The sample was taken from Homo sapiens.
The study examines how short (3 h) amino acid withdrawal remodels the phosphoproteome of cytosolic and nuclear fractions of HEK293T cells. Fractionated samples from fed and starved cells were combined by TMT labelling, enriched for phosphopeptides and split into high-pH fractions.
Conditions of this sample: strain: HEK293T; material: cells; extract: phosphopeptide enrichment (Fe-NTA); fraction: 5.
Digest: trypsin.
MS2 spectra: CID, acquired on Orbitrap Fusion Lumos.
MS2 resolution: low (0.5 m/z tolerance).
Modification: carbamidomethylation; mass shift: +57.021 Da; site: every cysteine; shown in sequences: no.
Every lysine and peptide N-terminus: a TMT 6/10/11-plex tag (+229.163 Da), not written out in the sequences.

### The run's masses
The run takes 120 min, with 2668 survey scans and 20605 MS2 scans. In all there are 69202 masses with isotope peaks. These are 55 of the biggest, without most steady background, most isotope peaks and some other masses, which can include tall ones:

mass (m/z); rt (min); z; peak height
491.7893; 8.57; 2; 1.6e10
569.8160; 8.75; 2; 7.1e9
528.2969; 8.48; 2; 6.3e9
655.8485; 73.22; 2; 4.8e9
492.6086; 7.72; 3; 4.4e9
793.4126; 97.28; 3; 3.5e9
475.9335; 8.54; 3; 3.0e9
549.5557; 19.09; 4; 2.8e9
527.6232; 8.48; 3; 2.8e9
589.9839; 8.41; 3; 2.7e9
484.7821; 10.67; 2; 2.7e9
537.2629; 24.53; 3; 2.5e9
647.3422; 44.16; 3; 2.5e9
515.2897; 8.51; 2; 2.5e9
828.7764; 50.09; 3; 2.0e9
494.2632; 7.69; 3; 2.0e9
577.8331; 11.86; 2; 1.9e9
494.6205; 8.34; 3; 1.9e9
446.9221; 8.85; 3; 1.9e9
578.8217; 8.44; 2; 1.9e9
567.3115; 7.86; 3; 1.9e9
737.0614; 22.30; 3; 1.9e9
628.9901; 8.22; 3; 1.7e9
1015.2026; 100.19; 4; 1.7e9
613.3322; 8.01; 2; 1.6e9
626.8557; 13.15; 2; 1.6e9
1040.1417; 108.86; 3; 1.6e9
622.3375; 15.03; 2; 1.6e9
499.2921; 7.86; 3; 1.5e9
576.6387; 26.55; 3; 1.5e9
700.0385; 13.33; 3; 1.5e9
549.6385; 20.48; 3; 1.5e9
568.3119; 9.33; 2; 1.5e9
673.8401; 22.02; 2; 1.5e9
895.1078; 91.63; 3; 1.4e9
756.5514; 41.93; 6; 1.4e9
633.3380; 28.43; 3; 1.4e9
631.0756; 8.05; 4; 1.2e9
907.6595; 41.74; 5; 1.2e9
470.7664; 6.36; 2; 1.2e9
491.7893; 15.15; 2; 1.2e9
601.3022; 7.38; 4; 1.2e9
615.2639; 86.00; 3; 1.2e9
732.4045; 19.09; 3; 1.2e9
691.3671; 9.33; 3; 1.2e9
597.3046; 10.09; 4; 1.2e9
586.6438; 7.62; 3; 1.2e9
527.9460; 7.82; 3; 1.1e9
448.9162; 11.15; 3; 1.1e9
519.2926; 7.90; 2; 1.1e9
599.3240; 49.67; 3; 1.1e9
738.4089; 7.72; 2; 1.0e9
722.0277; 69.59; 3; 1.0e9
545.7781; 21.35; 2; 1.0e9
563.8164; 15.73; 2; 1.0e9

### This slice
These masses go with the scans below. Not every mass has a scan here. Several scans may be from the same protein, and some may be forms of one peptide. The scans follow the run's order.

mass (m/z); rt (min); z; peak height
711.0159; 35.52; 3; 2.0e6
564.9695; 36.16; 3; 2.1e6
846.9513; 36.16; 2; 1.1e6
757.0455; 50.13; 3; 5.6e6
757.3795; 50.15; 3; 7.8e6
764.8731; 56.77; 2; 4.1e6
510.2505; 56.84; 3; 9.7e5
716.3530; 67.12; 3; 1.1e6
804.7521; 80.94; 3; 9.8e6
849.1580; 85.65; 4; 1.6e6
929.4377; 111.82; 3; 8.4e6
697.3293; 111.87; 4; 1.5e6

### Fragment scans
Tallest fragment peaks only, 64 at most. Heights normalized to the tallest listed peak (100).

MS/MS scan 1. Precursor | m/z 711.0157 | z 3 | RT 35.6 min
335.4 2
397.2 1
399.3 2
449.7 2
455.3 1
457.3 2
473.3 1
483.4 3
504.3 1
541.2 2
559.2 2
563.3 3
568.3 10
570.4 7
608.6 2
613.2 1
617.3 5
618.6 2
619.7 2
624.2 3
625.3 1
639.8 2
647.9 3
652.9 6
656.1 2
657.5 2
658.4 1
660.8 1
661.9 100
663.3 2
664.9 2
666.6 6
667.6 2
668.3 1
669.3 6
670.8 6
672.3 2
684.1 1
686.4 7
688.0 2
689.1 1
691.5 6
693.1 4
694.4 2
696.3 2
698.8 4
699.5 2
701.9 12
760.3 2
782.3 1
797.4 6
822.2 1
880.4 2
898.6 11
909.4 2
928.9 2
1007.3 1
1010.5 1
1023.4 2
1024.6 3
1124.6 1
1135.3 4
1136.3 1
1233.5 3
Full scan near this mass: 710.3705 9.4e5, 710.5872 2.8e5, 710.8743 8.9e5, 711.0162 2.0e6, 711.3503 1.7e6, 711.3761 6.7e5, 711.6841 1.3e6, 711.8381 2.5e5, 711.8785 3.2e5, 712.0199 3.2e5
Identified fragments:
| m/z | ion |
|---|---|
| 624.2 | y5 |
| 1233.5 | y10 |
| 617.3 | y10^2 |
| 570.4 | b3 +NIL |
| 669.3 | b4 +V |
| 797.4 | b5 +Q |
| 898.6 | b6 +T |
| 670.8 | b10^2 |
| 1135.3 | y10-H3PO4 |
| 568.3 | y10-H3PO4^2 |
| 661.9 | b10-H2O^2 |
| 625.3 | y5 isotope |
Peptide candidates:
* NILVQTPESES(+79.97)PQSHR [highly likely, 85%]
* NILVQTPES(+79.97)ESPQSHR [less likely, 10%]
* NILVQTPESESPQS(+79.97)HR [less likely, 5%]
Protein: E3 ubiquitin-protein ligase TRIM9 (TRIM9, Q9C026)

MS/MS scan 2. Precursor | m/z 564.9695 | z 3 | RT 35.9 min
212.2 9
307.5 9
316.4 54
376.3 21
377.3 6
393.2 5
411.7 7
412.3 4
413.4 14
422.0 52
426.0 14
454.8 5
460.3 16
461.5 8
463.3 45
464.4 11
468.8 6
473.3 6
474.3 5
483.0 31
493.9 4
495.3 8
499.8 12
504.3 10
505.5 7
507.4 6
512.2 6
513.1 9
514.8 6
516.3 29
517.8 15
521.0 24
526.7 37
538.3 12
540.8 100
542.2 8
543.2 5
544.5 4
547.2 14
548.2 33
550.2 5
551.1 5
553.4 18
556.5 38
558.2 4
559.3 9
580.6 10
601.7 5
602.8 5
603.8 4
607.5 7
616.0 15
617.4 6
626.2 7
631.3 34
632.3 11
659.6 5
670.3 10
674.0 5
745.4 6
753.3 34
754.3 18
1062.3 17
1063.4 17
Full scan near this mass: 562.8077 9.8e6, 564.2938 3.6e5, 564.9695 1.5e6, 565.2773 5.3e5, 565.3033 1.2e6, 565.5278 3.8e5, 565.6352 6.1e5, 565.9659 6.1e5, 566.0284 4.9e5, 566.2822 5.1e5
Identified fragments:
| m/z | ion |
|---|---|
| 376.3 | y1 +K |
| 463.3 | y2 +S |
| 631.3 | y4 +PA |
| 316.4 | y4^2 |
| 745.4 | y5 +N |
| 422.0 | y6^2 +P |
| 617.4 | y9^2 +PLT(+79.97) |
| 460.3 | b2 +TE |
| 670.3 | b4 +PL |
| 580.6 | b8^2 |
| 616.0 | b9^2 +A |
| 516.3 | y3-H2O |
| 426.0 | b6-H3PO4^2 |
| 483.0 | b7-H3PO4^2 |
| 559.3 | p-H2O^3 |
| 464.4 | y2 isotope |
| 632.3 | y4 isotope |
Peptide candidates:
* TEPLT(+79.97)PNPASK [almost certain, 99%]
Protein: Chromodomain-helicase-DNA-binding protein 9 (CHD9, Q3L8U1)

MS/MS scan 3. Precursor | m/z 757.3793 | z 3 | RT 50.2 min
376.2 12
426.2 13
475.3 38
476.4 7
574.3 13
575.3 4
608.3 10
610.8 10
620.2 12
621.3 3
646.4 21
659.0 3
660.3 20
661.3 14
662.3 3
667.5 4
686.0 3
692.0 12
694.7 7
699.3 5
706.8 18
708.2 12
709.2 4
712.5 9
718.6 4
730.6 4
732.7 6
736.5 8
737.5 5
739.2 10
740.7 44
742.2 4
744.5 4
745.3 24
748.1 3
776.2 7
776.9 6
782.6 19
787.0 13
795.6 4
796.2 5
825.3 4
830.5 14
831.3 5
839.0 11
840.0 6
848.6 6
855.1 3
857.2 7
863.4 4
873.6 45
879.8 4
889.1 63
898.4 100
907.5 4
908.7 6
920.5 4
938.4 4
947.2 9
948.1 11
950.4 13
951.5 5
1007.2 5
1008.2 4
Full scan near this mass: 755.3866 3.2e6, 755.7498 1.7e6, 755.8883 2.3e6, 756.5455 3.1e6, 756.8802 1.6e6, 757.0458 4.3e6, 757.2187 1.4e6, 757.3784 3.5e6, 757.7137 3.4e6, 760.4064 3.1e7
Identified fragments:
| m/z | ion |
|---|---|
| 376.2 | y1 +K |
| 475.3 | y2 +V |
| 574.3 | y3 +V |
| 863.4 | y6 +TTS |
| 950.4 | y7 +S |
| 667.5 | y11^2 |
| 660.3 | b9^2 |
| 889.1 | b14-H2O^2 |
| 610.8 | b8^2 or y10^2 |
| 898.4 | b14^2 or b15-H3PO4^2 |
| 476.4 | y2 isotope |
| 575.3 | y3 isotope |
Peptide candidates:
* RS(+79.97)SS(+79.97)ELNGVSTTSVVK picked at isotope +1 [less likely, 30%]
* RSS(+79.97)S(+79.97)ELNGVSTTSVVK picked at isotope +1 [less likely, 25%]
* RS(+79.97)S(+79.97)SELNGVSTTSVVK picked at isotope +1 [less likely, 25%]
Protein: Endophilin-A3 (SH3GL3, Q99963)

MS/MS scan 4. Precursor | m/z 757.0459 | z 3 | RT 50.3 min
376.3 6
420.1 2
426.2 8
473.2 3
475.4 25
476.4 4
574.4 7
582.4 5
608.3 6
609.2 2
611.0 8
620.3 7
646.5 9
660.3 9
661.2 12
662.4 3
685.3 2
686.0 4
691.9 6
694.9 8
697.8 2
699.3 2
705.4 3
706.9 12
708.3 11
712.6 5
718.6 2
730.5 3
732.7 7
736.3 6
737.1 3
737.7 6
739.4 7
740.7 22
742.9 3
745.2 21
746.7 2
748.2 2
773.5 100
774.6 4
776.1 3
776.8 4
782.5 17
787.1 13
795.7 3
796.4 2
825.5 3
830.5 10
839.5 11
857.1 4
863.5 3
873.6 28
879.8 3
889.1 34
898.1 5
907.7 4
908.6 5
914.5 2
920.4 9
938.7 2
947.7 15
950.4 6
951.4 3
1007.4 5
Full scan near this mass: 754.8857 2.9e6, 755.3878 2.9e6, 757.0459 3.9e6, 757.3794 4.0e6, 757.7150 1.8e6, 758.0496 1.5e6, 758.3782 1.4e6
Identified fragments:
| m/z | ion |
|---|---|
| 376.3 | y1 +K |
| 475.4 | y2 +V |
| 574.4 | y3 +V |
| 661.2 | y4 +S |
| 863.5 | y6 +TT |
| 950.4 | y7 +S |
| 473.2 | b2 +RS |
| 660.3 | b9^2 |
| 947.7 | b15^2 |
| 694.9 | b10-H2O^2 |
| 705.4 | b11-H3PO4^2 |
| 839.5 | b13-H2O^2 |
| 889.1 | b14-H2O^2 |
| 662.4 | y4 isotope |
Peptide candidates:
* RSS(+79.97)S(+79.97)ELNGVSTTSVVK [about even, 55%]
* RS(+79.97)SS(+79.97)ELNGVSTTSVVK [less likely, 20%]
* RS(+79.97)S(+79.97)SELNGVSTTSVVK [less likely, 20%]
Protein: Endophilin-A3 (SH3GL3, Q99963)

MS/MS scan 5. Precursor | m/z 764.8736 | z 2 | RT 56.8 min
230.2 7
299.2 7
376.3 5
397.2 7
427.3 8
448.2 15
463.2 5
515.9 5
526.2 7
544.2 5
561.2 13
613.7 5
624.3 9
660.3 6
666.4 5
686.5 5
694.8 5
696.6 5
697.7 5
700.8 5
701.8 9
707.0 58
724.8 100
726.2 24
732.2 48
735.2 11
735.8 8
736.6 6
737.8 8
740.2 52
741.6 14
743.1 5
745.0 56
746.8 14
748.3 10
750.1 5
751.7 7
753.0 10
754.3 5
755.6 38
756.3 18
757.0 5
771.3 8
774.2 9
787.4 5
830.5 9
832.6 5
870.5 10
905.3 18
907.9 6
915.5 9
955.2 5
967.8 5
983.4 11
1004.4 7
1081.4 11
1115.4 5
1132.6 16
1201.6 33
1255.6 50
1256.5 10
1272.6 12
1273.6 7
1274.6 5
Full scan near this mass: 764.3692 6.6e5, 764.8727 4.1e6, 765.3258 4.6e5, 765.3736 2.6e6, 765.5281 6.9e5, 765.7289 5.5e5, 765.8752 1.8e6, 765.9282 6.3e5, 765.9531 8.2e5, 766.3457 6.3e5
Identified fragments:
| m/z | ion |
|---|---|
| 448.2 | y4 |
| 561.2 | y5 +I |
| 660.3 | y6 +V |
| 905.3 | y8 +MN |
| 1004.4 | y9 +V |
| 1132.6 | y10 +Q |
| 397.2 | b1 +S(+79.97) |
| 624.3 | b3 +QV |
| 1081.4 | b7 |
| 544.2 | y5-NH3 |
| 427.3 | b2-H3PO4 |
| 526.2 | b3-H3PO4 |
| 771.3 | b5-H3PO4 |
| 870.5 | b6-H3PO4 |
| 983.4 | b7-H3PO4 |
| 755.6 | p-H2O^2 |
Peptide candidates:
* S(+79.97)QVMNVIGSER [almost certain, 99%]
Protein: Dedicator of cytokinesis protein 1 (DOCK1, Q14185)

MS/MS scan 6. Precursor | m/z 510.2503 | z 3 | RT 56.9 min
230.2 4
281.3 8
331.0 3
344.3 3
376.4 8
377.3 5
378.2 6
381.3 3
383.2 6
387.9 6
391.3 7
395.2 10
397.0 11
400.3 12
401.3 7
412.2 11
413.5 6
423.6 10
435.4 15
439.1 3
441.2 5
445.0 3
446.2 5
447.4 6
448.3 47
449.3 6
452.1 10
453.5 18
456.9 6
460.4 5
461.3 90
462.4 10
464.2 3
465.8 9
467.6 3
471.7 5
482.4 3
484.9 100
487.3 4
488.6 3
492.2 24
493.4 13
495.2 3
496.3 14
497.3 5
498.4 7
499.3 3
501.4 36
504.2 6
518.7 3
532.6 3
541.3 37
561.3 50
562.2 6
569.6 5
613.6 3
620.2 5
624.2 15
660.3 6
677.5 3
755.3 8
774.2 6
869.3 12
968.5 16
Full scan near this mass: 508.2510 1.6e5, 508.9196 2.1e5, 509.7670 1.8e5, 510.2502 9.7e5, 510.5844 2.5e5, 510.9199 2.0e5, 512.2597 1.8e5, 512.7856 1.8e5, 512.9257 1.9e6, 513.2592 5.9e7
The same neutral mass as scan 5, at another charge and at about the same time. Recurring here: scan 5's b1, b3, y4, y5 and y6.
Identified fragments:
| m/z | ion |
|---|---|
| 448.3 | y4 |
| 561.3 | y5 +I |
| 281.3 | y5^2 |
| 660.3 | y6 +V |
| 453.5 | y8^2 +MN |
| 397.0 | b1 +S(+79.97) |
| 624.2 | b3 +QV |
| 755.3 | b4 +M |
| 869.3 | b5 +N |
| 435.4 | b5^2 |
| 968.5 | b6 +V |
| 484.9 | b6^2 |
| 541.3 | b7^2 +I |
| 492.2 | b7-H3PO4^2 |
| 449.3 | y4 isotope |
| 562.2 | y5 isotope |
Peptide candidates:
* S(+79.97)QVMNVIGSER [almost certain, 99%]
Protein: Dedicator of cytokinesis protein 1 (DOCK1, Q14185)

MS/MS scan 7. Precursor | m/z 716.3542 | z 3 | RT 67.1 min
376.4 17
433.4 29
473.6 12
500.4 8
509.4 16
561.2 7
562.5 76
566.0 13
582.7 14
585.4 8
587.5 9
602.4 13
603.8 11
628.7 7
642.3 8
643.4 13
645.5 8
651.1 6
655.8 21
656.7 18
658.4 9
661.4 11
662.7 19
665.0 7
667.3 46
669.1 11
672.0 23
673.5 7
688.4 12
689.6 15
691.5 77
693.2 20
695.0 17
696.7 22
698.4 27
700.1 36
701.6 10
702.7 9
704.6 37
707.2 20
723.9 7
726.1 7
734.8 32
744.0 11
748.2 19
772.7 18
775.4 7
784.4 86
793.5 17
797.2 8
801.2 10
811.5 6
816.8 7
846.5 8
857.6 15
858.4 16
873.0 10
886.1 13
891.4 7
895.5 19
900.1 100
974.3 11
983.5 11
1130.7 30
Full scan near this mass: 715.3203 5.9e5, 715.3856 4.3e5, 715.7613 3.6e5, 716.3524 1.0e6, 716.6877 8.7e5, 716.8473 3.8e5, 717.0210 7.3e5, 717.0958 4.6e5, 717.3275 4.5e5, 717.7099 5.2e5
Identified fragments:
| m/z | ion |
|---|---|
| 376.4 | y1 +K |
| 433.4 | y2 +G |
| 562.5 | y3 +E |
| 661.4 | y4 +V |
| 509.4 | y8^2 |
| 704.6 | y11^2 +ENF |
| 643.4 | b3 +VM(+15.99)S(+79.97) |
| 983.5 | b6 +PEN |
| 1130.7 | b7 +F |
| 665.0 | b9^2 +PT |
| 793.5 | b12^2 +ASV |
| 642.3 | b4-H3PO4 |
| 691.5 | b10-H2O^2 |
| 695.0 | b11-H3PO4^2 |
| 734.8 | b11-H2O^2 |
| 784.4 | b12-H2O^2 |
| 744.0 | b11^2 or y12-H2O^2 |
Peptide candidates:
* VM(+15.99)S(+79.97)PENFPTASVEGK [almost certain, 99%]
Protein: Chromodomain-helicase-DNA-binding protein 9 (CHD9, Q3L8U1)

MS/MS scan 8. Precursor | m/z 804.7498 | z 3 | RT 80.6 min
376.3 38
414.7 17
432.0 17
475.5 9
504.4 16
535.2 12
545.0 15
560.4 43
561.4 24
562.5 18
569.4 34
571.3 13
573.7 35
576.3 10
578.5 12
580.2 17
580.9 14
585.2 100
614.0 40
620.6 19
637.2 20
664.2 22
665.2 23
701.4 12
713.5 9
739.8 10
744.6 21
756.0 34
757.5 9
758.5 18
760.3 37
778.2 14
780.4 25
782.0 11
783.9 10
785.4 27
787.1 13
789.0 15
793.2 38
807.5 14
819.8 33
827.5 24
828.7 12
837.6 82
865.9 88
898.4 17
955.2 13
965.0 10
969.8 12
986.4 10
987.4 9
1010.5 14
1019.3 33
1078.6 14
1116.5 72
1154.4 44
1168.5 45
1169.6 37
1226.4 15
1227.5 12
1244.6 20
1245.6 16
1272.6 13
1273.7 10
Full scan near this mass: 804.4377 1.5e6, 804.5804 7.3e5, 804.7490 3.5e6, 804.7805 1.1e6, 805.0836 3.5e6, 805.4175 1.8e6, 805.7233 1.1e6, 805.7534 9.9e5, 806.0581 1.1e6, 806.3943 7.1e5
Identified fragments:
| m/z | ion |
|---|---|
| 376.3 | y1 +K |
| 504.4 | y2 +Q |
| 827.5 | y5 +PLL |
| 1168.5 | y8 +PDE |
| 620.6 | y9^2 +A |
| 664.2 | y10^2 +S |
| 576.3 | b4 |
| 1244.6 | b10 |
| 898.4 | b15^2 |
| 955.2 | b16^2 +L |
| 1019.3 | b17^2 +Q |
| 713.5 | y4-NH3 |
| 573.7 | b10-H3PO4^2 |
| 614.0 | b10-H2O^2 |
| 744.6 | b13-H3PO4^2 |
| 793.2 | b13^2 or b14-H3PO4^2 |
| 828.7 | y5 isotope |
| 1169.6 | y8 isotope |
| 1245.6 | b10 isotope |
Peptide candidates:
* TSSAELS(+79.97)TSAPDEPLLQK [about even, 45%]
* TSS(+79.97)AELSTSAPDEPLLQK [less likely, 15%]
* TS(+79.97)SAELSTSAPDEPLLQK [less likely, 15%]
* TSSAELST(+79.97)SAPDEPLLQK [less likely, 10%]
Protein: Serine/threonine-protein kinase D1 (PRKD1, Q15139)

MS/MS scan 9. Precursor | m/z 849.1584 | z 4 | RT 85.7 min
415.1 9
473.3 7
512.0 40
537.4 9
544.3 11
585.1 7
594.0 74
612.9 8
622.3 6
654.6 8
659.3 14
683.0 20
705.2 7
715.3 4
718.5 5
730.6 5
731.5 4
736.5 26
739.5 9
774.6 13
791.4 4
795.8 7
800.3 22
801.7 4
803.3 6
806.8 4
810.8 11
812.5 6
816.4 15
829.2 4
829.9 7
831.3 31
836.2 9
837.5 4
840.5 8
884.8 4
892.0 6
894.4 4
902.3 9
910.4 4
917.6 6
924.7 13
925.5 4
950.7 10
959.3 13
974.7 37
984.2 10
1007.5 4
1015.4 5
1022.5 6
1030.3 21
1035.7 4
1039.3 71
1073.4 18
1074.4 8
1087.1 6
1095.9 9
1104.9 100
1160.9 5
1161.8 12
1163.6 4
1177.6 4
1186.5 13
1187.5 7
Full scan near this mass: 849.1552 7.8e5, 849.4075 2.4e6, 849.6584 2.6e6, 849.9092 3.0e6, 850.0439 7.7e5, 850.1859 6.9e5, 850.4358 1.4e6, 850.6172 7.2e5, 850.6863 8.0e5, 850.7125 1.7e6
Identified fragments:
| m/z | ion |
|---|---|
| 1022.5 | y9 |
| 512.0 | y9^2 |
| 683.0 | y13^2 |
| 739.5 | y14^2 +L |
| 917.6 | y17^2 +QDL |
| 1039.3 | y19^2 +EN |
| 1104.9 | y20^2 +M |
| 774.6 | y21^3 +L |
| 831.3 | y23^3 +GN |
| 950.7 | y25^3 +DY(+79.97) |
| 473.3 | b3 +GSV |
| 544.3 | b4 +A |
| 659.3 | b5 +D |
| 959.3 | b7 +Y(+79.97)G |
| 1073.4 | b8 +N |
| 1186.5 | b9 +L |
| 594.0 | b9^2 |
| 1015.4 | b16^2 |
| 537.4 | y4 or b8^2 |
| 902.3 | b6 or b14^2 |
| 974.7 | y18^2 or y26^3 |
| 1074.4 | b8 isotope |
| 1187.5 | b9 isotope |
Peptide candidates:
* GSVADY(+79.97)GNLMENQDLLGSPTPPPPPPHQR [almost certain, 98%]
Protein: Dedicator of cytokinesis protein 1 (DOCK1, Q14185)

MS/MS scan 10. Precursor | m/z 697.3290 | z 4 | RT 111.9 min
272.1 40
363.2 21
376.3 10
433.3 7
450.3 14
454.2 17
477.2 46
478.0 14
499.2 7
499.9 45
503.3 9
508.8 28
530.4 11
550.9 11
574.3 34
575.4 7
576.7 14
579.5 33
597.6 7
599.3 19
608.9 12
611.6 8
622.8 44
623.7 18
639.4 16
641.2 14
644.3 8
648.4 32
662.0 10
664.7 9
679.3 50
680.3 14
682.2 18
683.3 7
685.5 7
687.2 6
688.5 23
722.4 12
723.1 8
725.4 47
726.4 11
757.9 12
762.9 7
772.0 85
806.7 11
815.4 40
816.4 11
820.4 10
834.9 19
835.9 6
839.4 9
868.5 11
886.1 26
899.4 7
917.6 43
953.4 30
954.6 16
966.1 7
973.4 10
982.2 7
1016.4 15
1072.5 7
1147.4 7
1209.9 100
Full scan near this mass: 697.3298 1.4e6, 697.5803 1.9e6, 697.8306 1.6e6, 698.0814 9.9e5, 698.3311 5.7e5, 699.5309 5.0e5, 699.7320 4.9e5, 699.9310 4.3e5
Identified fragments:
| m/z | ion |
|---|---|
| 272.1 | y2 +PR |
| 725.4 | y6 |
| 363.2 | y6^2 |
| 953.4 | y8 +PM |
| 477.2 | y8^2 |
| 550.9 | y9^2 +F |
| 579.5 | y10^2 +G |
| 622.8 | y11^2 +S |
| 820.4 | y14^2 +S(+79.97)EV |
| 886.1 | y15^2 +M |
| 687.2 | b4 |
| 1016.4 | b7 +ETV |
| 1147.4 | b8 +M |
| 574.3 | b8^2 |
| 772.0 | b11^2 +S(+79.97)EV |
| 815.4 | b12^2 +S |
| 966.1 | b15^2 +GFP |
| 839.4 | y7-NH3 |
| 899.4 | b6-H2O |
| 723.1 | b11-H3PO4^2 |
| 762.9 | b11-H2O^2 |
| 834.9 | b13-H2O^2 |
| 868.5 | b14-H3PO4^2 |
| 917.6 | b14^2 or b6 |
| 726.4 | y6 isotope |
| 954.6 | y8 isotope |
Peptide candidates:
* QTEVETVMS(+79.97)EVSGFPMPQLDPR [highly likely, 95%]
Protein: Bystin (BYSL, Q13895)

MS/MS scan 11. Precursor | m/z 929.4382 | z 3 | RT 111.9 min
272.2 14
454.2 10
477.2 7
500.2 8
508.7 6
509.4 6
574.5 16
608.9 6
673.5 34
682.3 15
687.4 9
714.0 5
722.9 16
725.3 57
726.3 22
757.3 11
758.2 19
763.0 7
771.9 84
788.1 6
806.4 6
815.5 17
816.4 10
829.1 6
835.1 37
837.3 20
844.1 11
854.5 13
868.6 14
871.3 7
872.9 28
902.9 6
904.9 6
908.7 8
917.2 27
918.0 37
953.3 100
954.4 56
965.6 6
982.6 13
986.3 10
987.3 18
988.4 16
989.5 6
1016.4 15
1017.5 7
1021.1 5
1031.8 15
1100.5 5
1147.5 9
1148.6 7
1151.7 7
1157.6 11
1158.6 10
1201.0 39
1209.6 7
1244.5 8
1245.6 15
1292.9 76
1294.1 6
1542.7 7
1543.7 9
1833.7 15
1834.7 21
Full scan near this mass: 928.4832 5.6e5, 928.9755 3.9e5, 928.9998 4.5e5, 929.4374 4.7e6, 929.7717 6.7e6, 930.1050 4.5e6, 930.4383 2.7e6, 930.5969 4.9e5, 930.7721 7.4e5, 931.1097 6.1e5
The same neutral mass as scan 10, at another charge and at about the same time. Recurring here: that scan's b7, b8, b11^2, b12^2, y2, y6, y8 and y8^2.
Identified fragments:
| m/z | ion |
|---|---|
| 272.2 | y2 +PR |
| 500.2 | y4 +LD |
| 725.3 | y6 +PQ |
| 953.3 | y8 +PM |
| 477.2 | y8^2 |
| 1100.5 | y9 +F |
| 1157.6 | y10 +G |
| 1244.5 | y11 +S |
| 986.3 | y17^2 |
| 687.4 | b4 |
| 1016.4 | b7 +ETV |
| 508.7 | b7^2 |
| 1147.5 | b8 +M |
| 1542.7 | b11 +S(+79.97)EV |
| 771.9 | b11^2 |
| 815.5 | b12^2 +S |
| 844.1 | b13^2 +G |
| 1833.7 | b14 +F |
| 1031.8 | b16^2 +PM |
| 1201.0 | b19^2 +PQL |
| 837.3 | y15-H3PO4^2 |
| 608.9 | b9-H3PO4^2 |
| 722.9 | b11-H3PO4^2 |
| 763.0 | b11-H2O^2 |
| 806.4 | b12-H2O^2 |
| 835.1 | b13-H2O^2 |
| 868.6 | b14-H3PO4^2 |
| 982.6 | b16-H3PO4^2 |
| 1151.7 | b19-H3PO4^2 |
| 726.3 | y6 isotope |
| 954.4 | y8 isotope |
| 1017.5 | b7 isotope |
| 1148.6 | b8 isotope |
| 1158.6 | y10 isotope |
| 1834.7 | b14 isotope |
Peptide candidates:
* QTEVETVMS(+79.97)EVSGFPMPQLDPR [almost certain, 98%]
Protein: Bystin (BYSL, Q13895)

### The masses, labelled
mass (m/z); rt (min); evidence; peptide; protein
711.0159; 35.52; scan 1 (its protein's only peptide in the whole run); NILVQTPESES(+79.97)PQSHR (site uncertain); TRIM9 (rests on one peptide)
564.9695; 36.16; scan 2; TEPLT(+79.97)PNPASK; CHD9
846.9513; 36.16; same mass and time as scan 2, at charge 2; TEPLT(+79.97)PNPASK; CHD9
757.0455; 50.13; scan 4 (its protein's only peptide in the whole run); RSS(+79.97)S(+79.97)ELNGVSTTSVVK (site uncertain); SH3GL3 (rests on one peptide)
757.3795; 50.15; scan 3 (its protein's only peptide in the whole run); RS(+79.97)SS(+79.97)ELNGVSTTSVVK picked at isotope +1 (site uncertain); SH3GL3 (rests on one peptide)
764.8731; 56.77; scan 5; S(+79.97)QVMNVIGSER; DOCK1
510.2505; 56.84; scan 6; S(+79.97)QVMNVIGSER; DOCK1
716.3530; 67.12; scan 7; VM(+15.99)S(+79.97)PENFPTASVEGK; CHD9
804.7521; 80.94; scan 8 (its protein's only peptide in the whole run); TSSAELS(+79.97)TSAPDEPLLQK (site uncertain); PRKD1 (rests on one peptide)
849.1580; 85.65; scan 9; GSVADY(+79.97)GNLMENQDLLGSPTPPPPPPHQR; DOCK1
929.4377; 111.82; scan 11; QTEVETVMS(+79.97)EVSGFPMPQLDPR; BYSL
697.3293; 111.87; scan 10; QTEVETVMS(+79.97)EVSGFPMPQLDPR; BYSL

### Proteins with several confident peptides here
- Scans 2 and 7: 2 peptides of Chromodomain-helicase-DNA-binding protein 9 (CHD9, Q3L8U1). These scans cover residues 548-562 and 2109-2119 of its 2897 residues.
- Scans 5, 6 and 9: 2 peptides of Dedicator of cytokinesis protein 1 (DOCK1, Q14185). These scans cover residues 1743-1753 and 1806-1834 of its 1865 residues.